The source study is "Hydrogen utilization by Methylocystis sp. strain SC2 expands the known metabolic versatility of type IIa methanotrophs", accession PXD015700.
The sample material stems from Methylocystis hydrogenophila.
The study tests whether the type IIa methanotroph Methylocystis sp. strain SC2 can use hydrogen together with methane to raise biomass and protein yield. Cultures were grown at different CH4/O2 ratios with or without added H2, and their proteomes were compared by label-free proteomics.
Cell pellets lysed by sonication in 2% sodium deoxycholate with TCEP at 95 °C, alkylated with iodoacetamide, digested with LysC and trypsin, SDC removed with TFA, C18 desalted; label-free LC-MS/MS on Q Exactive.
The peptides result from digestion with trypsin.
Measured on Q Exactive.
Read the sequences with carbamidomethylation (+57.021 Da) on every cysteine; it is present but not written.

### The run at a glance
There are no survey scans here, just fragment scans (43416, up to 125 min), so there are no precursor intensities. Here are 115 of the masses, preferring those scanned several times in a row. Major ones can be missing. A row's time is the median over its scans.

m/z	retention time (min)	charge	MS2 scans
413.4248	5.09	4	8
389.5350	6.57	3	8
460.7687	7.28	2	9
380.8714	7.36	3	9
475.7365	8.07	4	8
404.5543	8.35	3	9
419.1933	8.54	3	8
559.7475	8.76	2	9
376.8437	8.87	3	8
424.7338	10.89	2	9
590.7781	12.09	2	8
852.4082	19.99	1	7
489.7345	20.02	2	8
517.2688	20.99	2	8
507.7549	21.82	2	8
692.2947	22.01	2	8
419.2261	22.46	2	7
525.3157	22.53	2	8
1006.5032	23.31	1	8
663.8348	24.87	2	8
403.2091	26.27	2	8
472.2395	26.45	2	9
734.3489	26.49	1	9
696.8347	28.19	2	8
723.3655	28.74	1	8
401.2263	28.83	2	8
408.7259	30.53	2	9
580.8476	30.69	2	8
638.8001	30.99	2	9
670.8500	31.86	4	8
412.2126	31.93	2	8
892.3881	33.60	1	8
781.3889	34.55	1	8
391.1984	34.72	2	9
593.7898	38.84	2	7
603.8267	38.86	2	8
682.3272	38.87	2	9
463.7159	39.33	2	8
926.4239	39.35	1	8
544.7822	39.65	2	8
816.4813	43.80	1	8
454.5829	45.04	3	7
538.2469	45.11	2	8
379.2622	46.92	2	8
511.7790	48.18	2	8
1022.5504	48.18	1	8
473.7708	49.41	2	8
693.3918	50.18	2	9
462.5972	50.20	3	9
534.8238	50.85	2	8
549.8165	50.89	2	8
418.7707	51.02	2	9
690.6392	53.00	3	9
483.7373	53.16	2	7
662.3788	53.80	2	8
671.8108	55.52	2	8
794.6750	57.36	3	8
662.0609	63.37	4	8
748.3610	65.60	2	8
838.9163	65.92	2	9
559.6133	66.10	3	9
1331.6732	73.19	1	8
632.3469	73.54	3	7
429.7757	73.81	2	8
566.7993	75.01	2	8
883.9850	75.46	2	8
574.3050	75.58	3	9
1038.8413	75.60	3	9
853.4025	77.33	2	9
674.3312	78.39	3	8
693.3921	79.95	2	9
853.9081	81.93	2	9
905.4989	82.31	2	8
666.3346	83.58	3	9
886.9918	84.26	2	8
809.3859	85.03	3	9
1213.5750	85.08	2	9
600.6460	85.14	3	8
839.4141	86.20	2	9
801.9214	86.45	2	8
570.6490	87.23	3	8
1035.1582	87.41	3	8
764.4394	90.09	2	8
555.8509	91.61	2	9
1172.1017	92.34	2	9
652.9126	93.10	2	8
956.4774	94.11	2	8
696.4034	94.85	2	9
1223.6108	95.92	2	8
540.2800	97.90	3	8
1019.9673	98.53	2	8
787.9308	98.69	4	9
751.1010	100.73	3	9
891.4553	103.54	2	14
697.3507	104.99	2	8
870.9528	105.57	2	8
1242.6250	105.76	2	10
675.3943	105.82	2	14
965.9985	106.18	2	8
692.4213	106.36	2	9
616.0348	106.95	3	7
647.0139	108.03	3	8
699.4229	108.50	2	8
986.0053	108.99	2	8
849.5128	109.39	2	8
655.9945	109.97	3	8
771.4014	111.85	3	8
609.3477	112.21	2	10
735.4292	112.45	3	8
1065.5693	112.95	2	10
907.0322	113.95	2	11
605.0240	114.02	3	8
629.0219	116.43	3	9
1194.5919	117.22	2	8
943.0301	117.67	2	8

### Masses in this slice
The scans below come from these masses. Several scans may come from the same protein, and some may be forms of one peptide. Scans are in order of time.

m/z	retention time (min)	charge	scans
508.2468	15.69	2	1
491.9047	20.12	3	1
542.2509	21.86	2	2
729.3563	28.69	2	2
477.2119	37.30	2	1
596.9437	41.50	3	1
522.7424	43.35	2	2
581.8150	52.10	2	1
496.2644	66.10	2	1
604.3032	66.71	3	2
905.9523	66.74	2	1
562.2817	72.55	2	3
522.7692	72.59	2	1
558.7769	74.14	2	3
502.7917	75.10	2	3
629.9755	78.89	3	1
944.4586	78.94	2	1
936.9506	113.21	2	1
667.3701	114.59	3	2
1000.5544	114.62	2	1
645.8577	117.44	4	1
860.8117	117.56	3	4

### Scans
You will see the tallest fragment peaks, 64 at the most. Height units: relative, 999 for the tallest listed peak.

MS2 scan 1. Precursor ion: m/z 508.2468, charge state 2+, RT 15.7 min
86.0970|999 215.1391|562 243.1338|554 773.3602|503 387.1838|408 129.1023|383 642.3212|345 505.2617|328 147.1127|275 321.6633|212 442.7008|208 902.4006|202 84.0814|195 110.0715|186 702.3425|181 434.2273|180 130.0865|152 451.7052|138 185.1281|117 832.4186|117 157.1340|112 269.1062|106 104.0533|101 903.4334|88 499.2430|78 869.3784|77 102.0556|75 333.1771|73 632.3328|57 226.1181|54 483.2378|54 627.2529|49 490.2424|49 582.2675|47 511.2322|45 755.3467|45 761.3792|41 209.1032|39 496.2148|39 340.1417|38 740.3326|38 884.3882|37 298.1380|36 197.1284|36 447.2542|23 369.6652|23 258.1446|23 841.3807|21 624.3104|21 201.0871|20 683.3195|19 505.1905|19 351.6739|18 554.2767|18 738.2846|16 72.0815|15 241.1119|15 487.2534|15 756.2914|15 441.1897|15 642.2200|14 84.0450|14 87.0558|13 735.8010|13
Ions assigned:
m/z 84.0450: immonium E-H2O
m/z 84.0814: immonium K-NH3
m/z 86.0970: immonium L/I
m/z 102.0556: immonium E
m/z 104.0533: immonium M
m/z 110.0715: immonium H
m/z 129.1023: y(1)-H2O
m/z 130.0865: y(1)-NH3
m/z 147.1127: y(1)
m/z 209.1032: y(4)-NH3++
m/z 215.1391: a(2)
m/z 241.1119: MH-CO internal
m/z 243.1338: b(2)
m/z 258.1446: y(2)-H2O
m/z 269.1062: MH internal
m/z 321.6633: y(6)++
m/z 333.1771: y(3)
m/z 340.1417: MHA internal
m/z 387.1838: y(7)++
m/z 434.2273: y(4)
m/z 441.1897: MHAT internal
m/z 442.7008: y(8)-H2O++
m/z 451.7052: y(8)++
m/z 483.2378: a(4)
m/z 487.2534: y(5)-H2O
m/z 499.2430: p-H2O++
m/z 505.2617: y(5)
m/z 511.2322: b(4)
m/z 554.2767: a(5)
m/z 582.2675: b(5)
m/z 624.3104: y(6)-H2O
m/z 642.3212: y(6)
m/z 683.3195: b(6)
m/z 740.3326: b(7)
m/z 755.3467: y(7)-H2O
m/z 773.3602: y(7)
m/z 841.3807: a(8)
m/z 869.3784: b(8)
m/z 884.3882: y(8)-H2O
m/z 902.4006: y(8)
Proposed peptide: LEMHATGEK
Posterior probability: 99%
From: Lipoprotein (F7D13_09175, A0ABX6EHF1, Methylocystis rosea)

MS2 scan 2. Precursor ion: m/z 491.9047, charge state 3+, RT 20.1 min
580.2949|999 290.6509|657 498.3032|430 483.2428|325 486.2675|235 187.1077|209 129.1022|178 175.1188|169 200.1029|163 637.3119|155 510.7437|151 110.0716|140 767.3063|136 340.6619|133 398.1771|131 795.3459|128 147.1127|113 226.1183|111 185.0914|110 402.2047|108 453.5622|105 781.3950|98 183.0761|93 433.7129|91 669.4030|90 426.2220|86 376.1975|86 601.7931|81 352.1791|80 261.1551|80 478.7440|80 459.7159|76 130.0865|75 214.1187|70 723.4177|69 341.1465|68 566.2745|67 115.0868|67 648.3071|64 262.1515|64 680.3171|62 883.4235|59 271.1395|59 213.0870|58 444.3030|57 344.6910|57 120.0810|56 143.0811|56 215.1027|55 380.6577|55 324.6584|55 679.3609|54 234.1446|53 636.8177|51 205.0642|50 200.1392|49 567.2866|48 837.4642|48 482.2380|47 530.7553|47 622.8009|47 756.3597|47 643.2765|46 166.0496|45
Ions assigned:
m/z 110.0716: immonium H
m/z 175.1188: y(1)
m/z 185.0914: a(2)
m/z 205.0642: GM[+15.9949] internal
m/z 213.0870: b(2)
m/z 226.1183: PQ internal
m/z 290.6509: y(6)++
m/z 324.6584: b(6)++
m/z 341.1465: b(3)
m/z 398.1771: b(7)++
m/z 426.2220: y(4)
m/z 453.5622: y(13)+++
m/z 478.7440: y(10)-CH4SO++
m/z 483.2428: y(5)
m/z 510.7437: y(10)++
m/z 567.2866: y(11)++
m/z 580.2949: y(6)
m/z 622.8009: y(12)-NH3++
m/z 648.3071: b(6)
m/z 679.3609: y(7)
m/z 680.3171: PQIHGM[+15.9949] internal
m/z 795.3459: b(7)
m/z 883.4235: y(9)
Proposed peptide: DPQIHGM[+15.9949]VPGGHGR
Posterior probability: 99%
From: Uncharacterized protein (F7D13_18110, A0ABX6ENS6, Methylocystis rosea)

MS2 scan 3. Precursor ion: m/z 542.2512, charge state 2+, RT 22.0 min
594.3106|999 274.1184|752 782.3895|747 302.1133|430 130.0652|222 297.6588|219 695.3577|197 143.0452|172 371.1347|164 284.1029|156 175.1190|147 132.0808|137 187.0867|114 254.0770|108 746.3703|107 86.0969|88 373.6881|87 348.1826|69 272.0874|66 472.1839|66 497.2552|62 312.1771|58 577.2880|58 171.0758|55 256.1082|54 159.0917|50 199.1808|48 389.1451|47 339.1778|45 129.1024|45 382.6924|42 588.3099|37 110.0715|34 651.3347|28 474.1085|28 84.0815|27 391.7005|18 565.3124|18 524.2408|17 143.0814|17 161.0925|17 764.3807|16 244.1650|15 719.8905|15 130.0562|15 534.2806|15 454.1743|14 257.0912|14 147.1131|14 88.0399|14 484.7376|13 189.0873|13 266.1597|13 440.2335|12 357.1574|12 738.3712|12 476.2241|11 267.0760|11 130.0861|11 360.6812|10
Ions assigned:
m/z 88.0399: a(1)
m/z 110.0715: immonium H
m/z 159.0917: immonium W
m/z 161.0925: ST-CO internal
m/z 171.0758: ST-H2O internal
m/z 175.1190: y(1)
m/z 189.0873: ST internal
m/z 274.1184: a(2)
m/z 284.1029: b(2)-H2O
m/z 297.6588: y(5)++
m/z 302.1133: b(2)
m/z 312.1771: y(2)
m/z 339.1778: y(6)-H2O++
m/z 348.1826: y(6)++
m/z 371.1347: b(3)-H2O
m/z 382.6924: y(7)-H2O++
m/z 389.1451: b(3)
m/z 391.7005: y(7)++
m/z 440.2335: y(3)
m/z 472.1839: b(4)-H2O
m/z 476.2241: y(8)-NH3++
m/z 484.7376: y(8)++
m/z 497.2552: y(4)
m/z 577.2880: y(5)-NH3
m/z 594.3106: y(5)
m/z 695.3577: y(6)
m/z 764.3807: y(7)-H2O
m/z 782.3895: y(7)
Proposed peptide: DWSTPGQHR
Posterior probability: 99%
From: Uncharacterized protein (F7D13_18110, A0ABX6ENS6, Methylocystis rosea)

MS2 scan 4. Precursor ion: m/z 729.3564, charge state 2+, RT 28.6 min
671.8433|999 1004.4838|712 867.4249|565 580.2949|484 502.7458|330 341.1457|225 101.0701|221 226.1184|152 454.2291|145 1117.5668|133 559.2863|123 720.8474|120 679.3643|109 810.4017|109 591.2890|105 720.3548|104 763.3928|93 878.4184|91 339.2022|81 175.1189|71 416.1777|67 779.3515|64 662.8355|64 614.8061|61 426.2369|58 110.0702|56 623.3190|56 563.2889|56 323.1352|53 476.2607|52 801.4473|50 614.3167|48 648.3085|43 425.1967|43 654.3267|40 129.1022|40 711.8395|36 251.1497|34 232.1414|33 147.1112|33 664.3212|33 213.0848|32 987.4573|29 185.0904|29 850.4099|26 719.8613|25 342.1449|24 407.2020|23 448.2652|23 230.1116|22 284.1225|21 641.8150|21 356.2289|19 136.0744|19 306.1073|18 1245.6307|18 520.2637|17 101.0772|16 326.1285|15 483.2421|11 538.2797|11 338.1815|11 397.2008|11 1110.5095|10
Relative to scan 2, the neutral mass is about 15.99 Da lighter. The peaks in common include that scan's b(2), b(3), b(6), y(1), y(5), y(6) and y(7). Moved by the same mass, divided by the ion's charge: scan 2's b(7) to 779.3515, y(9) to 867.4249, y(10)++ to 502.7458, y(11)++ to 559.2863.
Ions assigned:
m/z 101.0701: immonium Q
m/z 110.0702: immonium H
m/z 175.1189: y(1)
m/z 185.0904: a(2)
m/z 213.0848: b(2)
m/z 226.1184: PQ internal
m/z 232.1414: y(2)
m/z 251.1497: IH internal
m/z 323.1352: b(3)-H2O
m/z 326.1285: HGM internal
m/z 339.2022: PQI internal
m/z 341.1457: b(3)
m/z 425.1967: HGMV internal
m/z 426.2369: a(4)
m/z 454.2291: b(4)
m/z 476.2607: PQIH internal
m/z 483.2421: y(5)
m/z 502.7458: y(10)++
m/z 559.2863: y(11)++
m/z 580.2949: y(6)
m/z 591.2890: b(5)
m/z 614.8061: y(12)-NH3++
m/z 623.3190: y(12)++
m/z 648.3085: b(6)
m/z 664.3212: PQIHGM internal
m/z 671.8433: y(13)++
m/z 679.3643: y(7)
m/z 720.3548: p-H2O++
m/z 720.8474: p-NH3++
m/z 779.3515: b(7)
m/z 810.4017: y(8)
m/z 867.4249: y(9)
m/z 878.4184: b(8)
m/z 987.4573: y(10)-NH3
m/z 1004.4838: y(10)
m/z 1117.5668: y(11)
m/z 1245.6307: y(12)
Proposed peptide: DPQIHGMVPGGHGR
Posterior probability: 99%
From: Uncharacterized protein (F7D13_18110, A0ABX6ENS6, Methylocystis rosea)

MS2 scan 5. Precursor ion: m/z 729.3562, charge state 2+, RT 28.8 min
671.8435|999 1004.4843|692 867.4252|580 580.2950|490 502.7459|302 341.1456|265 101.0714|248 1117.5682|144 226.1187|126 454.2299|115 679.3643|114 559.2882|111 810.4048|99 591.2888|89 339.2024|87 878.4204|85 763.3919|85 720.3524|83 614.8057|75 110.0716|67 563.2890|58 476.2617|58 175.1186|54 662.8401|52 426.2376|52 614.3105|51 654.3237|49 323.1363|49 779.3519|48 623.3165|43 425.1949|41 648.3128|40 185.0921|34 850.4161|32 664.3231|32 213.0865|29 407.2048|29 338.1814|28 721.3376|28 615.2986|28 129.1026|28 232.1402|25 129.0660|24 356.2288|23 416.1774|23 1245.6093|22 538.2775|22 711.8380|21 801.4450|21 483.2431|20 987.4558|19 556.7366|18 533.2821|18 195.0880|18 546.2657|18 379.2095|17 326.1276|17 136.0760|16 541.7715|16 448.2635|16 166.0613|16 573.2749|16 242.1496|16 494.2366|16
The same precursor as scan 4 and at about the same time. Recurring here: scan 4's y(8), y(9), y(10), y(10)++, y(11), y(11)++, y(12)++ and y(13)++.
Ions assigned:
m/z 101.0714: immonium Q
m/z 110.0716: immonium H
m/z 175.1186: y(1)
m/z 185.0921: a(2)
m/z 195.0880: HG internal
m/z 213.0865: b(2)
m/z 226.1187: PQ internal
m/z 232.1402: y(2)
m/z 242.1496: QI internal
m/z 323.1363: b(3)-H2O
m/z 326.1276: HGM internal
m/z 339.2024: PQI internal
m/z 341.1456: b(3)
m/z 379.2095: QIH internal
m/z 425.1949: HGMV internal
m/z 426.2376: a(4)
m/z 454.2299: b(4)
m/z 476.2617: PQIH internal
m/z 483.2431: y(5)
m/z 494.2366: y(10)-NH3++
m/z 502.7459: y(10)++
m/z 533.2821: PQIHG internal
m/z 559.2882: y(11)++
m/z 573.2749: b(5)-H2O
m/z 580.2950: y(6)
m/z 591.2888: b(5)
m/z 614.8057: y(12)-NH3++
m/z 623.3165: y(12)++
m/z 648.3128: b(6)
m/z 664.3231: PQIHGM internal
m/z 671.8435: y(13)++
m/z 679.3643: y(7)
m/z 720.3524: p-H2O++
m/z 779.3519: b(7)
m/z 810.4048: y(8)
m/z 867.4252: y(9)
m/z 878.4204: b(8)
m/z 987.4558: y(10)-NH3
m/z 1004.4843: y(10)
m/z 1117.5682: y(11)
Proposed peptide: DPQIHGMVPGGHGR
Posterior probability: 99%
From: Uncharacterized protein (F7D13_18110, A0ABX6ENS6, Methylocystis rosea)

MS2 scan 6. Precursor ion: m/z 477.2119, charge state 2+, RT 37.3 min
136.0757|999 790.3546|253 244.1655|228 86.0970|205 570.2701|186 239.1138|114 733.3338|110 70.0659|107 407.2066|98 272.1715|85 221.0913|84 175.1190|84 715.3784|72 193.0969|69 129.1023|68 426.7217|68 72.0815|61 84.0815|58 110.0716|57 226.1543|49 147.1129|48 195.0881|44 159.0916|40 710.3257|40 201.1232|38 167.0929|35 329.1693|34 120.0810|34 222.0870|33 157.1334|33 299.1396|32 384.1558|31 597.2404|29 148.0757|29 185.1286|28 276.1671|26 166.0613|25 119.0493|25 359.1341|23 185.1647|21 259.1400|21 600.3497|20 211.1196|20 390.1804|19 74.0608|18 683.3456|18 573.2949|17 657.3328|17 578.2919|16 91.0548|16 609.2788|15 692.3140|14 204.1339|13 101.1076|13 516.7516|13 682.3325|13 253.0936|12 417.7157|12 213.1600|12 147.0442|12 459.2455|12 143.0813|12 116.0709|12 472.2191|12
Ions assigned:
m/z 74.0608: immonium T
m/z 136.0757: immonium Y
m/z 175.1190: y(1)
m/z 193.0969: a(2)
m/z 221.0913: b(2)
m/z 259.1400: y(2)-NH3
m/z 276.1671: y(2)
m/z 384.1558: b(3)
m/z 390.1804: y(3)-NH3
m/z 407.2066: y(3)
m/z 570.2701: y(4)
m/z 733.3338: y(5)
m/z 790.3546: y(6)
Proposed peptide: YGYYMTR
Posterior probability: 99%
From: Class I SAM-dependent methyltransferase (F7D13_13275, A0ABX6EJG8, Methylocystis rosea)

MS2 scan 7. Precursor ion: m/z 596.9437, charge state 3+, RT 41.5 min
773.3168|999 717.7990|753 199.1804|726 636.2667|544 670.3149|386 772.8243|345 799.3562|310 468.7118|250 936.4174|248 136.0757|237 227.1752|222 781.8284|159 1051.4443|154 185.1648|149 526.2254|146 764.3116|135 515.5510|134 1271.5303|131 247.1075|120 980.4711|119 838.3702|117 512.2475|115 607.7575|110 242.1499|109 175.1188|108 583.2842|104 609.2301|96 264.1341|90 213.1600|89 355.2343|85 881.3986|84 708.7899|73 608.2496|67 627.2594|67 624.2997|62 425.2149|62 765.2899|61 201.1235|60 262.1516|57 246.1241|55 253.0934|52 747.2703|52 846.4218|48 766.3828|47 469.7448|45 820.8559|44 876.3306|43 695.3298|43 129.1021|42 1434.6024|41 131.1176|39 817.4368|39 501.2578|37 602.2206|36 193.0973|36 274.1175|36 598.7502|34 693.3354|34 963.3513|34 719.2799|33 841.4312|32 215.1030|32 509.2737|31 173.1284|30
Ions assigned:
m/z 136.0757: immonium Y
m/z 175.1188: y(1)
m/z 199.1804: a(2)
m/z 227.1752: b(2)
m/z 242.1499: LQ internal
m/z 253.0934: DH internal
m/z 262.1516: y(2)
m/z 355.2343: b(3)
m/z 425.2149: y(3)
m/z 468.7118: y(8)++
m/z 512.2475: y(4)
m/z 526.2254: y(9)++
m/z 583.2842: y(5)
m/z 598.7502: y(10)-H2O++
m/z 607.7575: y(10)++
m/z 627.2594: y(11)-H2O++
m/z 636.2667: y(11)++
m/z 670.3149: y(6)
m/z 708.7899: y(12)-H2O++
m/z 717.7990: y(12)++
m/z 772.8243: y(13)-H2O++
m/z 773.3168: y(13)-NH3++
m/z 781.8284: y(13)++
m/z 799.3562: y(7)
m/z 838.3702: y(14)++
m/z 936.4174: y(8)
m/z 1051.4443: y(9)
m/z 1271.5303: y(11)
m/z 1434.6024: y(12)
Proposed peptide: LLQYGYDHESASYSR
Posterior probability: 99%
From: Alpha/beta fold hydrolase (F7D13_10680, A0ABX6EJ41, Methylocystis rosea)

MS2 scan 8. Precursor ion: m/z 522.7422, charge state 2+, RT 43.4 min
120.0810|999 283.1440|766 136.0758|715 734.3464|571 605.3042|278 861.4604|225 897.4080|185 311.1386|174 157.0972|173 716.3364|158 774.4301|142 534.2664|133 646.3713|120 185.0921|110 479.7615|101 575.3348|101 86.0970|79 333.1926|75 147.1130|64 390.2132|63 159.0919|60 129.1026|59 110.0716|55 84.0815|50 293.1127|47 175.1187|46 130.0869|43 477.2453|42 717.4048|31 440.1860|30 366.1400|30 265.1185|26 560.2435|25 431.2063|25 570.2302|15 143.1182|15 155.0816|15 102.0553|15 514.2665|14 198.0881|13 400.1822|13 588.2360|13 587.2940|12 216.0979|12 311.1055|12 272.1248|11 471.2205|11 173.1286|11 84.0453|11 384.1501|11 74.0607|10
Ions assigned:
m/z 84.0453: immonium E-H2O
m/z 84.0815: immonium K-NH3
m/z 102.0553: immonium E
m/z 120.0810: immonium F
m/z 129.1026: y(1)-H2O
m/z 130.0869: y(1)-NH3
m/z 136.0758: immonium Y
m/z 147.1130: y(1)
m/z 159.0919: immonium W
m/z 198.0881: AGS-H2O internal
m/z 216.0979: AGS internal
m/z 265.1185: YE-CO internal
m/z 283.1440: a(2)
m/z 293.1127: YE internal
m/z 311.1386: b(2)
m/z 333.1926: y(2)
m/z 390.2132: y(3)
m/z 440.1860: b(3)
m/z 477.2453: y(4)
m/z 534.2664: y(5)
m/z 587.2940: y(6)-H2O
m/z 605.3042: y(6)
m/z 716.3364: y(7)-H2O
m/z 734.3464: y(7)
m/z 897.4080: y(8)
Proposed peptide: FYEAGSGWK
Posterior probability: 99%
From: Lipoprotein (F7D13_09175, A0ABX6EHF1, Methylocystis rosea)

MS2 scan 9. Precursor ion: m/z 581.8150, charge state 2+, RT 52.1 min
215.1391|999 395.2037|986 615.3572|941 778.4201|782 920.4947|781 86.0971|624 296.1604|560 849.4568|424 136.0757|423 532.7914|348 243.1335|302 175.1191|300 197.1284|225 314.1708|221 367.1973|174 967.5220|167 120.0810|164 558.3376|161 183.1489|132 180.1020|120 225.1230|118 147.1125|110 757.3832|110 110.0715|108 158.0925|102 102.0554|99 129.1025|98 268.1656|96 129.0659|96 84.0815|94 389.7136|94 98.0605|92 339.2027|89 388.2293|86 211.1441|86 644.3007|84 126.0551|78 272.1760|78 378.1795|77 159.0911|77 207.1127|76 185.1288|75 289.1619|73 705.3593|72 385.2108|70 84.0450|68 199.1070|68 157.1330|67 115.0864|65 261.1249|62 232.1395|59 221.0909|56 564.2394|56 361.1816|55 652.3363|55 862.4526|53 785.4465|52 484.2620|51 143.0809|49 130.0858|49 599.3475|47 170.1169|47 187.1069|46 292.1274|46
Ions assigned:
m/z 84.0450: immonium E-H2O
m/z 86.0971: immonium L/I
m/z 102.0554: a(1)
m/z 115.0864: AA-CO internal
m/z 136.0757: immonium Y
m/z 143.0809: AA internal
m/z 157.1330: IA-CO internal
m/z 158.0925: y(1)-NH3
m/z 175.1191: y(1)
m/z 185.1288: IA internal
m/z 215.1391: a(2)
m/z 221.0909: YG internal
m/z 225.1230: b(2)-H2O
m/z 243.1335: b(2)
m/z 289.1619: y(2)
m/z 292.1274: AYG internal
m/z 296.1604: b(3)-H2O
m/z 314.1708: b(3)
m/z 367.1973: b(4)-H2O
m/z 385.2108: b(4)
m/z 388.2293: y(3)
m/z 389.7136: y(7)++
m/z 558.3376: y(5)
m/z 615.3572: y(6)
m/z 644.3007: b(7)-H2O
m/z 757.3832: b(8)-H2O
m/z 778.4201: y(7)
m/z 849.4568: y(8)
m/z 920.4947: y(9)
Proposed peptide: EIAAYGGLVNR
Posterior probability: 99%
From: NADH-quinone oxidoreductase subunit M (LMG27198_15090, A0A9W6GSZ0, Methylocystis echinoides)

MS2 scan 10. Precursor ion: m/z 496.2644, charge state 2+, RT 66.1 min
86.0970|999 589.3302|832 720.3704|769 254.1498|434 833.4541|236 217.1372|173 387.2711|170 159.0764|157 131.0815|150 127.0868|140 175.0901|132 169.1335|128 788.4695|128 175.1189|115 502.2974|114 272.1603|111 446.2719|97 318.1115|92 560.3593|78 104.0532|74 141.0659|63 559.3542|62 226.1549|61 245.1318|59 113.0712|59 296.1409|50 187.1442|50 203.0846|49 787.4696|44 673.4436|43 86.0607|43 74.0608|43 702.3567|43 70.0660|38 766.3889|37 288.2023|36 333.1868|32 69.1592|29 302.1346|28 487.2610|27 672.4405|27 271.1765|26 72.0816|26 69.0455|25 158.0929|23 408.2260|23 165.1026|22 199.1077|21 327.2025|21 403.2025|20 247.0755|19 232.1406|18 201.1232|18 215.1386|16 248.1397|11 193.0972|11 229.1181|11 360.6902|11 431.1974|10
Ions assigned:
m/z 72.0816: immonium V
m/z 74.0608: immonium T
m/z 86.0970: immonium L/I
m/z 104.0532: immonium M
m/z 131.0815: a(2)
m/z 141.0659: b(2)-H2O
m/z 158.0929: y(1)-NH3
m/z 159.0764: b(2)
m/z 175.1189: y(1)
m/z 187.1442: TL-CO internal
m/z 215.1386: TL internal
m/z 217.1372: LM-CO internal
m/z 245.1318: LM internal
m/z 254.1498: b(3)-H2O
m/z 271.1765: y(2)-NH3
m/z 272.1603: b(3)
m/z 288.2023: y(2)
m/z 302.1346: SDV internal
m/z 360.6902: y(6)++
m/z 387.2711: y(3)
m/z 403.2025: b(4)
m/z 408.2260: y(7)-H2O++
m/z 487.2610: p-H2O++
m/z 502.2974: y(4)
m/z 589.3302: y(5)
m/z 702.3567: y(6)-H2O
m/z 720.3704: y(6)
m/z 833.4541: y(7)
Proposed peptide: GTLMSDVLR
Posterior probability: 99%
From: Class I SAM-dependent methyltransferase (F7D13_13275, A0ABX6EJG8, Methylocystis rosea)
Looks chimeric with: AMDLILTGR/2 at m/z 495.28, with b(2) 203.0846, y(2) 232.1406, b(3) 318.1115, y(3) 333.1868, b(4) 431.1974, y(4) 446.2719, y(5) 559.3542, y(6) 672.4405, y(7) 787.4696

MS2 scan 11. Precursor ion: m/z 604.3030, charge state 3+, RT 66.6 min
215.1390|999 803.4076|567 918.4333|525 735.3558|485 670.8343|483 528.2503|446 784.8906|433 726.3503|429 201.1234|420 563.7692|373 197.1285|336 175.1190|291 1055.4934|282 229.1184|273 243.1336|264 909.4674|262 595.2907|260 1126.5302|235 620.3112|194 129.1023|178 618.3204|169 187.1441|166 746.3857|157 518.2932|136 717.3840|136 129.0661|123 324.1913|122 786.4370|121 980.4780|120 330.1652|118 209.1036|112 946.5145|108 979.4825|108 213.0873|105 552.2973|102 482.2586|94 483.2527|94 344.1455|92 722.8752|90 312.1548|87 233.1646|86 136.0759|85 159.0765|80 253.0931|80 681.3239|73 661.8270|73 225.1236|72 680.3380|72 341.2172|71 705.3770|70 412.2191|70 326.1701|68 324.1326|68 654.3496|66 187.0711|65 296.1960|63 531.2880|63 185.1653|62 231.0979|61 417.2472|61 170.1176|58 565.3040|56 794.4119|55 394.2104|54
Ions assigned:
m/z 175.1190: y(1)
m/z 201.1234: VE-CO internal
m/z 209.1036: AH internal
m/z 213.0873: ET-H2O internal
m/z 215.1390: a(2)
m/z 225.1236: b(2)-H2O
m/z 229.1184: VE internal
m/z 231.0979: ET internal
m/z 243.1336: b(2)
m/z 253.0931: HD internal
m/z 312.1548: VET-H2O internal
m/z 324.1326: AHD internal
m/z 324.1913: b(3)-H2O
m/z 330.1652: VET internal
m/z 417.2472: y(3)
m/z 518.2932: y(4)
m/z 528.2503: y(9)++
m/z 563.7692: y(10)++
m/z 620.3112: y(11)++
m/z 661.8270: y(12)-H2O++
m/z 670.8343: y(12)++
m/z 726.3503: y(13)-H2O++
m/z 735.3558: y(13)++
m/z 746.3857: y(6)
m/z 784.8906: y(14)++
m/z 803.4076: y(7)
m/z 918.4333: y(8)
m/z 1055.4934: y(9)
m/z 1126.5302: y(10)
Proposed peptide: EIVETIAHDGPMTLER
Posterior probability: 99%
From: Class I SAM-dependent methyltransferase (F7D13_13275, A0ABX6EJG8, Methylocystis rosea)

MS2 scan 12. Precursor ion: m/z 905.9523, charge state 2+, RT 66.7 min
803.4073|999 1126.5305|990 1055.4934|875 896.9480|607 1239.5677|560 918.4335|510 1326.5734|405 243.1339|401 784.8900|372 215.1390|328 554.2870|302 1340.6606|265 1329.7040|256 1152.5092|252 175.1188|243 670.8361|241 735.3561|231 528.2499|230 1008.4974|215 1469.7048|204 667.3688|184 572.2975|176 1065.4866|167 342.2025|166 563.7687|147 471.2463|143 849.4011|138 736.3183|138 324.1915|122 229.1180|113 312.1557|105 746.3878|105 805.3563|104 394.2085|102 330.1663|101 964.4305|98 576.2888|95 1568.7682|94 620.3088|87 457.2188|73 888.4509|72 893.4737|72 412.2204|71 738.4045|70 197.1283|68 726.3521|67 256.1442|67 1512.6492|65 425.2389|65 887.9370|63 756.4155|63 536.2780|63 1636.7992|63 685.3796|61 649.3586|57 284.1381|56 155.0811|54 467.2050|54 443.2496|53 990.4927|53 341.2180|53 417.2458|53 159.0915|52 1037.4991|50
Same neutral mass as scan 11, at another charge and at about the same time. The peaks in common include scan 11's y(9), y(9)++, y(10), y(10)++, y(11)++, y(12)++, y(13)++ and y(14)++.
Ions assigned:
m/z 155.0811: GP internal
m/z 175.1188: y(1)
m/z 215.1390: a(2)
m/z 229.1180: VE internal
m/z 243.1339: b(2)
m/z 312.1557: VET-H2O internal
m/z 324.1915: b(3)-H2O
m/z 330.1663: VET internal
m/z 342.2025: b(3)
m/z 417.2458: y(3)
m/z 443.2496: a(4)
m/z 471.2463: b(4)
m/z 528.2499: y(9)++
m/z 554.2870: b(5)-H2O
m/z 563.7687: y(10)++
m/z 572.2975: b(5)
m/z 620.3088: y(11)++
m/z 667.3688: b(6)-H2O
m/z 670.8361: y(12)++
m/z 685.3796: b(6)
m/z 726.3521: y(13)-H2O++
m/z 735.3561: y(13)++
m/z 738.4045: b(7)-H2O
m/z 746.3878: y(6)
m/z 756.4155: b(7)
m/z 784.8900: y(14)++
m/z 803.4073: y(7)
m/z 893.4737: b(8)
m/z 896.9480: p-H2O++
m/z 918.4335: y(8)
m/z 990.4927: b(9)-H2O
m/z 1008.4974: b(9)
m/z 1055.4934: y(9)
m/z 1126.5305: y(10)
m/z 1340.6606: y(12)
m/z 1469.7048: y(13)
m/z 1568.7682: y(14)
m/z 1636.7992: b(15)
Proposed peptide: EIVETIAHDGPMTLER
Posterior probability: 99%
From: Class I SAM-dependent methyltransferase (F7D13_13275, A0ABX6EJG8, Methylocystis rosea)
Looks chimeric with: GSGPWSSSTDLCGGTWR/2 at m/z 905.89, with y(5) 576.2888, y(6) 736.3183, y(7) 849.4011, y(8) 964.4305, y(10) 1152.5092, y(12) 1326.5734, y(13) 1512.6492

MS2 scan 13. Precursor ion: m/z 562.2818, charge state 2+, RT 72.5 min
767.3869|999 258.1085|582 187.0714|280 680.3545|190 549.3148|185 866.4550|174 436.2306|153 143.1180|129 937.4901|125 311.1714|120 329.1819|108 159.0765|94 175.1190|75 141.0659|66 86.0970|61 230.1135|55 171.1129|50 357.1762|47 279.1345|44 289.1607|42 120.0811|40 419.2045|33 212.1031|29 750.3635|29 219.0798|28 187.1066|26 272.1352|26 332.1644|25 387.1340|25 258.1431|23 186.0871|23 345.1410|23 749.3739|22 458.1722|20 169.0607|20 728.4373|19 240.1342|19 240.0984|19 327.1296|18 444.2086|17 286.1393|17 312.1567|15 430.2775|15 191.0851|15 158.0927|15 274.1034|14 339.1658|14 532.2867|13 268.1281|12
Ions assigned:
m/z 86.0970: immonium L/I
m/z 120.0811: immonium F
m/z 143.1180: AV-CO internal
m/z 158.0927: y(1)-NH3
m/z 159.0765: a(2)
m/z 169.0607: b(2)-H2O
m/z 171.1129: AV internal
m/z 175.1190: y(1)
m/z 187.0714: b(2)
m/z 187.1066: VS internal
m/z 191.0851: SM-CO internal
m/z 219.0798: SM internal
m/z 230.1135: a(3)
m/z 240.0984: b(3)-H2O
m/z 240.1342: AVS-H2O internal
m/z 258.1085: b(3)
m/z 258.1431: AVS internal
m/z 272.1352: y(2)-NH3
m/z 286.1393: DAV internal
m/z 289.1607: y(2)
m/z 329.1819: a(4)
m/z 332.1644: y(5)-NH3++
m/z 339.1658: b(4)-H2O
m/z 357.1762: b(4)
m/z 419.2045: y(3)-NH3
m/z 436.2306: y(3)
m/z 444.2086: b(5)
m/z 532.2867: y(4)-NH3
m/z 549.3148: y(4)
m/z 680.3545: y(5)
m/z 749.3739: y(6)-H2O
m/z 750.3635: y(6)-NH3
m/z 767.3869: y(6)
m/z 866.4550: y(7)
m/z 937.4901: y(8)
Proposed peptide: ADAVSMIFNR
Posterior probability: 99%
From: Cytochrome c domain-containing protein (LMG27198_11230, A0A9W6GSN4, Methylocystis echinoides)

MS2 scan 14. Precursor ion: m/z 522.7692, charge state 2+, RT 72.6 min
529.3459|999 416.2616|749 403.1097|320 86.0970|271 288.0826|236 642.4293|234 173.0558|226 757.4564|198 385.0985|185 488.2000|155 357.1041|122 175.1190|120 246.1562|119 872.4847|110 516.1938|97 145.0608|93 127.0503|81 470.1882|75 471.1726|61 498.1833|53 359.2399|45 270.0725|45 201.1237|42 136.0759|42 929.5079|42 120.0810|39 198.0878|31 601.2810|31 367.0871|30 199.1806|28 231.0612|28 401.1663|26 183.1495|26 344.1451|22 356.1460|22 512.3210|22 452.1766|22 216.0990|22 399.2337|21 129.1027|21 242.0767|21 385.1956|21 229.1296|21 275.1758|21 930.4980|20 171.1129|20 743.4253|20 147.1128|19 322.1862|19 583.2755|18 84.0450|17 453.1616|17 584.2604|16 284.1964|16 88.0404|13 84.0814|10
Ions assigned:
m/z 86.0970: immonium L/I
m/z 88.0404: a(1)
m/z 145.0608: a(2)
m/z 171.1129: LG internal
m/z 173.0558: b(2)
m/z 175.1190: y(1)
m/z 229.1296: y(2)-NH3
m/z 231.0612: DD internal
m/z 246.1562: y(2)
m/z 270.0725: b(3)-H2O
m/z 284.1964: ILG internal
m/z 288.0826: b(3)
m/z 344.1451: DDI internal
m/z 359.2399: y(3)
m/z 385.0985: b(4)-H2O
m/z 399.2337: y(4)-NH3
m/z 401.1663: GDDI internal
m/z 403.1097: b(4)
m/z 416.2616: y(4)
m/z 488.2000: a(5)
m/z 498.1833: b(5)-H2O
m/z 512.3210: y(5)-NH3
m/z 516.1938: b(5)
m/z 529.3459: y(5)
m/z 642.4293: y(6)
m/z 757.4564: y(7)
m/z 872.4847: y(8)
m/z 929.5079: y(9)
Proposed peptide: N[+0.9840]GDDILGLAR
Posterior probability: 99%
From: Cytochrome c domain-containing protein (LMG27198_11230, A0A9W6GSN4, Methylocystis echinoides)

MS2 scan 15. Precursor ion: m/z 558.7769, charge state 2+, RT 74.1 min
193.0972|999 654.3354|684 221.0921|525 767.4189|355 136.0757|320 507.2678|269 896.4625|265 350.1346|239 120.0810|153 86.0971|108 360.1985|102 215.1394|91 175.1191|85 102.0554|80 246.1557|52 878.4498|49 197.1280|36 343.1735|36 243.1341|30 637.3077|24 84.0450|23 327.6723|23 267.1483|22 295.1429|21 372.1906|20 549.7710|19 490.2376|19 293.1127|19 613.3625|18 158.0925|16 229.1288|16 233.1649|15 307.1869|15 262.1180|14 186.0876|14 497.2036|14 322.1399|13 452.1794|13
Ions assigned:
m/z 84.0450: immonium E-H2O
m/z 86.0971: immonium L/I
m/z 102.0554: immonium E
m/z 120.0810: immonium F
m/z 136.0757: immonium Y
m/z 158.0925: y(1)-NH3
m/z 175.1191: y(1)
m/z 186.0876: NA internal
m/z 193.0972: a(2)
m/z 215.1394: EI-CO internal
m/z 221.0921: b(2)
m/z 229.1288: y(2)-NH3
m/z 243.1341: EI internal
m/z 246.1557: y(2)
m/z 262.1180: FN internal
m/z 267.1483: FF-CO internal
m/z 293.1127: YE internal
m/z 295.1429: FF internal
m/z 322.1399: a(3)
m/z 327.6723: y(5)++
m/z 343.1735: y(3)-NH3
m/z 350.1346: b(3)
m/z 360.1985: y(3)
m/z 490.2376: y(4)-NH3
m/z 507.2678: y(4)
m/z 549.7710: p-H2O++
m/z 637.3077: y(5)-NH3
m/z 654.3354: y(5)
m/z 767.4189: y(6)
m/z 878.4498: y(7)-H2O
m/z 896.4625: y(7)
Proposed peptide: GYEIFFNAR
Posterior probability: 99%
From: Lipoprotein (F7D13_09175, A0ABX6EHF1, Methylocystis rosea)

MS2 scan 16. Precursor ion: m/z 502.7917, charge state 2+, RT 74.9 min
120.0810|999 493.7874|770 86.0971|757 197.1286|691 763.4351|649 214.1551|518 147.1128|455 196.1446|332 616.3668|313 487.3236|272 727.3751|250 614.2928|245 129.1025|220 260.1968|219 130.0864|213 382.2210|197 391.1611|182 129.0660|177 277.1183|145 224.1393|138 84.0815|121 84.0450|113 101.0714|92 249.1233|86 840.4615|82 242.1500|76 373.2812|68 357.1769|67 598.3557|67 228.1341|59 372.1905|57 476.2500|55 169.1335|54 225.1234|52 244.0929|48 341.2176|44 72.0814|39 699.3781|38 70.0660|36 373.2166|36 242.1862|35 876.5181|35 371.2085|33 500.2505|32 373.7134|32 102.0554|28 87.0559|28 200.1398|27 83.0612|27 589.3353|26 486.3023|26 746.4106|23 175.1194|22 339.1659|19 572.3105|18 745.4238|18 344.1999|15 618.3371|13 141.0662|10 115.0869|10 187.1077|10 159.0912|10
Ions assigned:
m/z 84.0450: immonium E-H2O
m/z 84.0815: immonium K-NH3
m/z 86.0971: immonium L/I
m/z 87.0559: immonium N
m/z 101.0714: a(1)
m/z 102.0554: immonium E
m/z 120.0810: immonium F
m/z 129.1025: y(1)-H2O
m/z 130.0864: y(1)-NH3
m/z 147.1128: y(1)
m/z 200.1398: NL-CO internal
m/z 214.1551: a(2)
m/z 224.1393: b(2)-H2O
m/z 225.1234: b(2)-NH3
m/z 228.1341: NL internal
m/z 242.1500: b(2)
m/z 242.1862: y(2)-H2O
m/z 244.0929: EN internal
m/z 249.1233: FE-CO internal
m/z 260.1968: y(2)
m/z 277.1183: FE internal
m/z 339.1659: ENL-H2O internal
m/z 341.2176: NLL internal
m/z 357.1769: ENL internal
m/z 371.2085: b(3)-H2O
m/z 372.1905: b(3)-NH3
m/z 373.2166: y(6)-H2O++
m/z 373.2812: y(3)
m/z 382.2210: y(6)++
m/z 391.1611: FEN internal
m/z 487.3236: y(4)
m/z 493.7874: p-H2O++
m/z 500.2505: b(4)-H2O
m/z 598.3557: y(5)-H2O
m/z 614.2928: b(5)-H2O
m/z 616.3668: y(5)
m/z 727.3751: b(6)-H2O
m/z 745.4238: y(6)-H2O
m/z 746.4106: y(6)-NH3
m/z 763.4351: y(6)
m/z 840.4615: b(7)-H2O
m/z 876.5181: y(7)
Proposed peptide: QIFENLLK
Posterior probability: 99%
From: Lipoprotein (F7D13_09175, A0ABX6EHF1, Methylocystis rosea)

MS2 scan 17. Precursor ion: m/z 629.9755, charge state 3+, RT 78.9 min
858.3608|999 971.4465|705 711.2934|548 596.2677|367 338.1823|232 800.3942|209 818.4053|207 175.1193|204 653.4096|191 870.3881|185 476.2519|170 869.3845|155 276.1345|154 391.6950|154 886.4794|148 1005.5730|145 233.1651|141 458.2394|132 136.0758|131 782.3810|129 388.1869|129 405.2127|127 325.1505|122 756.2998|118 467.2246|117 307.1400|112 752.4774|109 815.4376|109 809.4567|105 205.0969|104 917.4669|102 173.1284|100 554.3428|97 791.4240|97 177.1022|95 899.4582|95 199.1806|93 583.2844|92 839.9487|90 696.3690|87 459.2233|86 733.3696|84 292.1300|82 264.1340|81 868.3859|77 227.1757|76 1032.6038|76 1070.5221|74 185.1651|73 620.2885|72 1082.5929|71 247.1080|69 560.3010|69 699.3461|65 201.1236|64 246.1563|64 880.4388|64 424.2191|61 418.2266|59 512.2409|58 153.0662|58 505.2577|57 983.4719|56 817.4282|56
Ions assigned:
m/z 136.0758: immonium Y
m/z 173.1284: TV-CO internal
m/z 175.1193: y(1)
m/z 201.1236: TV internal
m/z 264.1340: a(2)
m/z 292.1300: b(2)
m/z 338.1823: y(2)
m/z 388.1869: b(3)-NH3
m/z 405.2127: b(3)
m/z 458.2394: b(4)-H2O
m/z 459.2233: b(4)-NH3
m/z 467.2246: y(3)
m/z 476.2519: b(4)
m/z 596.2677: y(4)
m/z 699.3461: b(7)-H2O
m/z 711.2934: y(5)
m/z 800.3942: b(8)-H2O
m/z 818.4053: b(8)
m/z 858.3608: y(6)
m/z 880.4388: y(15)++
m/z 899.4582: b(9)-H2O
m/z 917.4669: b(9)
m/z 971.4465: y(7)
m/z 1070.5221: y(8)
Proposed peptide: QYIAPGSTVLFDEEYR
Posterior probability: 99%
From: Lipoprotein (F7D13_09175, A0ABX6EHF1, Methylocystis rosea)

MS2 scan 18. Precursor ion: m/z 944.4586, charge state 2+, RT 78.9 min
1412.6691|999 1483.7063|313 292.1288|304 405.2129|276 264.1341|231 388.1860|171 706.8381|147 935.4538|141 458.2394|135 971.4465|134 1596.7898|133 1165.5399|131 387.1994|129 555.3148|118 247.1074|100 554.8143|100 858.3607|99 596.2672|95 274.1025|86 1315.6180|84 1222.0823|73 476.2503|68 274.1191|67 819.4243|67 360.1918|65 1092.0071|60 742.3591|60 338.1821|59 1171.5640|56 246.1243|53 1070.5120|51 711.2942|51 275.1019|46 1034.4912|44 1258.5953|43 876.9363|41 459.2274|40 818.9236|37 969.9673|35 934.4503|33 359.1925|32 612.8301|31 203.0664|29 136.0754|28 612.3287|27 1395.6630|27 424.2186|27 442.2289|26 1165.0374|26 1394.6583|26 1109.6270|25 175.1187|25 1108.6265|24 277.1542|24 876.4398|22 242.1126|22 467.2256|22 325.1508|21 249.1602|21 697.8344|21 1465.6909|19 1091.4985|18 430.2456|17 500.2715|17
Same neutral mass as scan 17, at another charge and at about the same time. Recurring here: scan 17's y(1), y(2), y(3), y(4), y(5), y(6), y(7) and y(8).
Ions assigned:
m/z 136.0754: immonium Y
m/z 175.1187: y(1)
m/z 242.1126: PGS internal
m/z 249.1602: YI-CO internal
m/z 264.1341: a(2)
m/z 274.1191: b(2)-H2O
m/z 275.1019: b(2)-NH3
m/z 277.1542: YI internal
m/z 292.1288: b(2)
m/z 338.1821: y(2)
m/z 387.1994: b(3)-H2O
m/z 388.1860: b(3)-NH3
m/z 405.2129: b(3)
m/z 442.2289: PGSTV internal
m/z 458.2394: b(4)-H2O
m/z 459.2274: b(4)-NH3
m/z 467.2256: y(3)
m/z 476.2503: b(4)
m/z 555.3148: PGSTVL internal
m/z 596.2672: y(4)
m/z 697.8344: y(12)-H2O++
m/z 706.8381: y(12)++
m/z 711.2942: y(5)
m/z 742.3591: y(13)++
m/z 858.3607: y(6)
m/z 935.4538: p-H2O++
m/z 971.4465: y(7)
m/z 1070.5120: y(8)
m/z 1171.5640: y(9)
m/z 1258.5953: y(10)
m/z 1315.6180: y(11)
m/z 1394.6583: y(12)-H2O
m/z 1395.6630: y(12)-H2O isotope
m/z 1412.6691: y(12)
m/z 1465.6909: y(13)-H2O
m/z 1483.7063: y(13)
m/z 1596.7898: y(14)
Proposed peptide: QYIAPGSTVLFDEEYR
Posterior probability: 99%
From: Lipoprotein (F7D13_09175, A0ABX6EHF1, Methylocystis rosea)

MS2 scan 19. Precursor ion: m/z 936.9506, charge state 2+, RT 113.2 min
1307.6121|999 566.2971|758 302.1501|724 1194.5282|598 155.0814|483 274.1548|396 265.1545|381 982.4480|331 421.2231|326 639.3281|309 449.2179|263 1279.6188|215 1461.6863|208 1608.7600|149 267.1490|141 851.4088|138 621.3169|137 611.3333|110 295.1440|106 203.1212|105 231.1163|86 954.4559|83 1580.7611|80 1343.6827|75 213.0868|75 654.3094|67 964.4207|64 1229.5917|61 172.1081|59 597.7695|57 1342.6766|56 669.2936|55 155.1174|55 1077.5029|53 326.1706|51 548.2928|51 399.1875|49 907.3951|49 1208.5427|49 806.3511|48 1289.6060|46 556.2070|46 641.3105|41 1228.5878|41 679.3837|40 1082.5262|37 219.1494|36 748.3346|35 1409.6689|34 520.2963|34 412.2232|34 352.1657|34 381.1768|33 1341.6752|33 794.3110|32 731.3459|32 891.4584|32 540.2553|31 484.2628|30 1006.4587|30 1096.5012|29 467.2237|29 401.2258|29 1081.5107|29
Ions assigned:
m/z 155.0814: PG internal
m/z 203.1212: a(2)
m/z 213.0868: PD internal
m/z 231.1163: b(2)
m/z 265.1545: y(2)
m/z 267.1490: FF-CO internal
m/z 274.1548: a(3)
m/z 295.1440: FF internal
m/z 302.1501: b(3)
m/z 326.1706: PDL internal
m/z 352.1657: GFF internal
m/z 401.2258: b(4)
m/z 412.2232: y(3)
m/z 449.2179: PGFF internal
m/z 484.2628: b(5)-H2O
m/z 540.2553: b(10)++
m/z 556.2070: PDMPD internal
m/z 566.2971: y(5)
m/z 597.7695: b(11)++
m/z 611.3333: a(6)
m/z 621.3169: b(6)-H2O
m/z 639.3281: b(6)
m/z 654.3094: b(12)++
m/z 669.2936: PDMPDL internal
m/z 679.3837: y(6)
m/z 731.3459: b(14)++
m/z 851.4088: b(8)
m/z 891.4584: y(8)
m/z 954.4559: a(9)
m/z 982.4480: b(9)
m/z 1194.5282: b(11)
m/z 1279.6188: a(12)
m/z 1289.6060: b(12)-H2O
m/z 1307.6121: b(12)
m/z 1461.6863: b(14)
m/z 1580.7611: a(15)
m/z 1608.7600: b(15)
Proposed peptide: VMAVTHPDMPDLPGFFV
Posterior probability: 99%
From: Class I SAM-dependent methyltransferase (F7D13_13275, A0ABX6EJG8, Methylocystis rosea)

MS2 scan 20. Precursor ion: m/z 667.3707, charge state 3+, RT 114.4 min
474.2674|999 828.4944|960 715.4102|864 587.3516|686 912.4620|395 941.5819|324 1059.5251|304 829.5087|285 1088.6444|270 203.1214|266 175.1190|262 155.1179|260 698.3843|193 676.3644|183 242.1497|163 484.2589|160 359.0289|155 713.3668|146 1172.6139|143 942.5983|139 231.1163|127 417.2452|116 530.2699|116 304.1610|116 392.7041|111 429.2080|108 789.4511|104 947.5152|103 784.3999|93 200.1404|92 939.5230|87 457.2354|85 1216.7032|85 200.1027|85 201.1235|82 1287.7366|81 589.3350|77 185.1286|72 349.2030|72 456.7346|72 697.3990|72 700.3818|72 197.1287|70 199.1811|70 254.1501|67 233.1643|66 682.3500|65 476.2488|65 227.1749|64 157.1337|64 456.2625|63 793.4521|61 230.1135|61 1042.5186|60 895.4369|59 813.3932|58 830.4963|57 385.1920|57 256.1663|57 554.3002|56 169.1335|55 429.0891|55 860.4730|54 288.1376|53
Ions assigned:
m/z 169.1335: PV-CO internal
m/z 175.1190: y(1)
m/z 197.1287: PV internal
m/z 199.1811: LL-CO internal
m/z 200.1027: QA internal
m/z 201.1235: VT internal
m/z 203.1214: a(2)
m/z 227.1749: LL internal
m/z 230.1135: TQ internal
m/z 231.1163: b(2)
m/z 242.1497: LQ internal
m/z 254.1501: GPV internal
m/z 288.1376: b(3)
m/z 304.1610: y(2)
m/z 349.2030: y(6)-H2O++
m/z 385.1920: b(4)
m/z 417.2452: y(3)
m/z 429.2080: TQAQ internal
m/z 456.2625: a(5)
m/z 474.2674: y(4)
m/z 484.2589: b(5)
m/z 587.3516: y(5)
m/z 697.3990: y(6)-H2O
m/z 698.3843: y(6)-NH3
m/z 713.3668: b(7)
m/z 715.4102: y(6)
m/z 784.3999: b(8)
m/z 828.4944: y(7)
m/z 895.4369: b(9)-NH3
m/z 912.4620: b(9)
m/z 941.5819: y(8)
m/z 1059.5251: b(10)
m/z 1088.6444: y(9)
m/z 1172.6139: b(11)
m/z 1216.7032: y(10)
m/z 1287.7366: y(11)
Proposed peptide: VMGPVTQAQFLLQLGIER
Posterior probability: 99%
From: Class I SAM-dependent methyltransferase (F7D13_13275, A0ABX6EJG8, Methylocystis rosea)

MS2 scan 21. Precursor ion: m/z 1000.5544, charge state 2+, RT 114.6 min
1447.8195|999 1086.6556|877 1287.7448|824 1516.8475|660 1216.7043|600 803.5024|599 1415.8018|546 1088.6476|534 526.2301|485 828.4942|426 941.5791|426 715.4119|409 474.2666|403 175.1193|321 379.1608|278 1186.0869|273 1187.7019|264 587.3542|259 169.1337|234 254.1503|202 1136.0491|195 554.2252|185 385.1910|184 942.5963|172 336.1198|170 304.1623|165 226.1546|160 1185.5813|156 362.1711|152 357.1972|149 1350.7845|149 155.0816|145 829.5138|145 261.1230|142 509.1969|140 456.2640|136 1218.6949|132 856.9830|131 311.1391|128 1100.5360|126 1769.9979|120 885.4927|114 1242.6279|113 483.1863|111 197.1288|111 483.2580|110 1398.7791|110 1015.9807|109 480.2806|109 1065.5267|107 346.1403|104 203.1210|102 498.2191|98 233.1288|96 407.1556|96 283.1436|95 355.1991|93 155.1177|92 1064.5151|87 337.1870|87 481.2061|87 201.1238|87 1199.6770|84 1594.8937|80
The same neutral mass as scan 20, at another charge and at about the same time. Shared peaks include scan 20's y(4), y(5), y(6), y(7), y(8), y(9), y(10) and y(11).
Ions assigned:
m/z 155.0816: GP internal
m/z 169.1337: PV-CO internal
m/z 175.1193: y(1)
m/z 197.1288: PV internal
m/z 201.1238: VT internal
m/z 203.1210: a(2)
m/z 254.1503: GPV internal
m/z 304.1623: y(2)
m/z 355.1991: GPVT internal
m/z 357.1972: a(4)
m/z 385.1910: b(4)
m/z 474.2666: y(4)
m/z 587.3542: y(5)
m/z 715.4119: y(6)
m/z 828.4942: y(7)
m/z 856.9830: y(15)++
m/z 885.4927: y(16)++
m/z 941.5791: y(8)
m/z 1088.6476: y(9)
m/z 1199.6770: y(10)-NH3
m/z 1216.7043: y(10)
m/z 1287.7448: y(11)
m/z 1398.7791: y(12)-NH3
m/z 1415.8018: y(12)
m/z 1516.8475: y(13)
m/z 1769.9979: y(16)
Proposed peptide: VMGPVTQAQFLLQLGIER
Posterior probability: 99%
From: Class I SAM-dependent methyltransferase (F7D13_13275, A0ABX6EJG8, Methylocystis rosea)

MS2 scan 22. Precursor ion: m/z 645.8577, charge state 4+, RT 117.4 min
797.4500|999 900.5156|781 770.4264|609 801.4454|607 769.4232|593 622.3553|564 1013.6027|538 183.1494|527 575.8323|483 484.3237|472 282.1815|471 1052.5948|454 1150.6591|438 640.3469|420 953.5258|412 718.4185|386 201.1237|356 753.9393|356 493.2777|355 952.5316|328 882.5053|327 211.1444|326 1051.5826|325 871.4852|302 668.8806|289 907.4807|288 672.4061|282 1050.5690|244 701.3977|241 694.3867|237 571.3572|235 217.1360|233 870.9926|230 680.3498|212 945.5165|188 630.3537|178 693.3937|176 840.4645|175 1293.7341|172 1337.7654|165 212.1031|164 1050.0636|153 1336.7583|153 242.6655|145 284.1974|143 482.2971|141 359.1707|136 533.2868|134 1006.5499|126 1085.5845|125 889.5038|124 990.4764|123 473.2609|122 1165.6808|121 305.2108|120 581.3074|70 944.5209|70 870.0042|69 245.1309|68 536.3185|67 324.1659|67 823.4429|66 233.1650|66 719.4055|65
Ions assigned:
m/z 183.1494: PI-CO internal
m/z 201.1237: b(2)
m/z 211.1444: PI internal
m/z 212.1031: PN internal
m/z 242.6655: y(4)++
m/z 282.1815: PIA internal
m/z 324.1659: SVH internal
m/z 359.1707: PNF internal
m/z 482.2971: b(5)
m/z 484.3237: y(4)
m/z 493.2777: PIAPN internal
m/z 571.3572: y(5)
m/z 575.8323: y(10)++
m/z 640.3469: PIAPNF internal
m/z 668.8806: y(12)++
m/z 672.4061: y(6)
m/z 693.3937: b(7)
m/z 718.4185: y(13)++
m/z 753.9393: y(14)++
m/z 797.4500: y(15)++
m/z 801.4454: y(7)
m/z 823.4429: b(8)-NH3
m/z 840.4645: b(8)
m/z 870.9926: y(16)++
m/z 882.5053: y(8)-H2O
m/z 900.5156: y(8)
m/z 944.5209: y(17)++
m/z 1013.6027: y(9)
m/z 1050.0636: y(19)++
m/z 1050.5690: y(19)++ isotope
m/z 1085.5845: y(20)++
m/z 1150.6591: y(10)
m/z 1336.7583: y(12)
m/z 1337.7654: y(12) isotope
Proposed peptide: VTPIAPNFFSAVSVHLVETSPVLR
Posterior probability: 99%
From: Class I SAM-dependent methyltransferase (F7D13_13275, A0ABX6EJG8, Methylocystis rosea)

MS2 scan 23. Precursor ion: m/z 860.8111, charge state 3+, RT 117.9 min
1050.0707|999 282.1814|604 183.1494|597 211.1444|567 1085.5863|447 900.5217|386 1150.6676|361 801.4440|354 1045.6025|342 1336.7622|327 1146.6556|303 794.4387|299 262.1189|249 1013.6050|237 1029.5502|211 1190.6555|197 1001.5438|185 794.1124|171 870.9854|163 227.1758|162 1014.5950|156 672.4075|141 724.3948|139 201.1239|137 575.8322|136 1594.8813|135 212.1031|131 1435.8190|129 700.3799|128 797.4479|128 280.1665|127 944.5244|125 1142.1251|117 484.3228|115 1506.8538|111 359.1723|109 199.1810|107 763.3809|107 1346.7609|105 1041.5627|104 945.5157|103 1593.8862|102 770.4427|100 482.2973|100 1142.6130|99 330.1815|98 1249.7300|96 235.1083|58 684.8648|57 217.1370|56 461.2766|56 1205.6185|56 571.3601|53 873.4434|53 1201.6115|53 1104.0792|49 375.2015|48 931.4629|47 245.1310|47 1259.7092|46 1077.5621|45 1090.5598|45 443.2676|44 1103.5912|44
The same neutral mass as scan 22, at another charge and at about the same time. The peaks in common include that scan's y(10), y(10)++, y(12), y(15)++, y(16)++, y(17)++, y(19)++ and y(20)++.
Ions assigned:
m/z 183.1494: PI-CO internal
m/z 201.1239: b(2)
m/z 211.1444: PI internal
m/z 212.1031: PN internal
m/z 235.1083: FS internal
m/z 262.1189: NF internal
m/z 280.1665: b(3)-H2O
m/z 282.1814: PIA internal
m/z 359.1723: PNF internal
m/z 482.2973: b(5)
m/z 484.3228: y(4)
m/z 571.3601: y(5)
m/z 575.8322: y(10)++
m/z 672.4075: y(6)
m/z 797.4479: y(15)++
m/z 801.4440: y(7)
m/z 870.9854: y(16)++
m/z 900.5217: y(8)
m/z 944.5244: y(17)++
m/z 1001.5438: y(18)++
m/z 1013.6050: y(9)
m/z 1041.5627: y(19)-NH3++
m/z 1050.0707: y(19)++
m/z 1085.5863: y(20)++
m/z 1142.1251: y(21)++
m/z 1150.6676: y(10)
m/z 1190.6555: y(22)++
m/z 1249.7300: y(11)
m/z 1336.7622: y(12)
m/z 1435.8190: y(13)
m/z 1506.8538: y(14)
m/z 1593.8862: y(15)
m/z 1594.8813: y(15) isotope
Proposed peptide: VTPIAPNFFSAVSVHLVETSPVLR
Posterior probability: 99%
From: Class I SAM-dependent methyltransferase (F7D13_13275, A0ABX6EJG8, Methylocystis rosea)

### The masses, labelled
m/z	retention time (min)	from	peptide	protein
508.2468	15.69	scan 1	LEMHATGEK	Lipoprotein (A0ABX6EHF1)
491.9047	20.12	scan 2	DPQIHGM[+15.9949]VPGGHGR	Uncharacterized protein (A0ABX6ENS6)
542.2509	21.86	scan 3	DWSTPGQHR	Uncharacterized protein (A0ABX6ENS6)
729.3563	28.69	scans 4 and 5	DPQIHGMVPGGHGR	Uncharacterized protein (A0ABX6ENS6)
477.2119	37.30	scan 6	YGYYMTR	Class I SAM-dependent methyltransferase (A0ABX6EJG8)
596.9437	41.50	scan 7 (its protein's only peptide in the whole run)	LLQYGYDHESASYSR	Alpha/beta fold hydrolase (A0ABX6EJ41) (rests on one peptide)
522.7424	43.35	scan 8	FYEAGSGWK	Lipoprotein (A0ABX6EHF1)
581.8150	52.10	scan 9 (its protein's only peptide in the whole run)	EIAAYGGLVNR	NADH-quinone oxidoreductase subunit M (A0A9W6GSZ0) (rests on one peptide)
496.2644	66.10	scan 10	GTLMSDVLR	Class I SAM-dependent methyltransferase (A0ABX6EJG8)
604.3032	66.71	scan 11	EIVETIAHDGPMTLER	Class I SAM-dependent methyltransferase (A0ABX6EJG8)
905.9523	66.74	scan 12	EIVETIAHDGPMTLER	Class I SAM-dependent methyltransferase (A0ABX6EJG8)
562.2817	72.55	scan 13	ADAVSMIFNR	Cytochrome c domain-containing protein (A0A9W6GSN4)
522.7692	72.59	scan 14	N[+0.9840]GDDILGLAR	Cytochrome c domain-containing protein (A0A9W6GSN4)
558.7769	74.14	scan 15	GYEIFFNAR	Lipoprotein (A0ABX6EHF1)
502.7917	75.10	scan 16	QIFENLLK	Lipoprotein (A0ABX6EHF1)
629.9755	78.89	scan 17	QYIAPGSTVLFDEEYR	Lipoprotein (A0ABX6EHF1)
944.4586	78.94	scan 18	QYIAPGSTVLFDEEYR	Lipoprotein (A0ABX6EHF1)
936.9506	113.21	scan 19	VMAVTHPDMPDLPGFFV	Class I SAM-dependent methyltransferase (A0ABX6EJG8)
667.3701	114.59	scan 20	VMGPVTQAQFLLQLGIER	Class I SAM-dependent methyltransferase (A0ABX6EJG8)
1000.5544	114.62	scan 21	VMGPVTQAQFLLQLGIER	Class I SAM-dependent methyltransferase (A0ABX6EJG8)
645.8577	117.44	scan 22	VTPIAPNFFSAVSVHLVETSPVLR	Class I SAM-dependent methyltransferase (A0ABX6EJG8)
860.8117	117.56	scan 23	VTPIAPNFFSAVSVHLVETSPVLR	Class I SAM-dependent methyltransferase (A0ABX6EJG8)

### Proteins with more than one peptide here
- Scans 1, 8, 15, 16, 17 and 18: 5 peptides of Lipoprotein (F7D13_09175, A0ABX6EHF1, Methylocystis rosea). These scans cover residues 39-46, 66-83 and 125-149 of its 159 residues.
- Scans 2, 3, 4 and 5: 2 peptides of Uncharacterized protein (F7D13_18110, A0ABX6ENS6, Methylocystis rosea). These scans cover residues 27-40 and 45-53 of its 70 residues.
- Scans 6, 10, 11, 12, 19, 20, 21, 22 and 23: 6 peptides of Class I SAM-dependent methyltransferase (F7D13_13275, A0ABX6EJG8, Methylocystis rosea). These scans cover residues 7-22, 33-39, 89-121, 287-304 and 344-360 of its 360 residues.
- Scans 13 and 14: 2 peptides of Cytochrome c domain-containing protein (LMG27198_11230, A0A9W6GSN4, Methylocystis echinoides). These scans cover residues 201-210 and 257-266 of its 577 residues.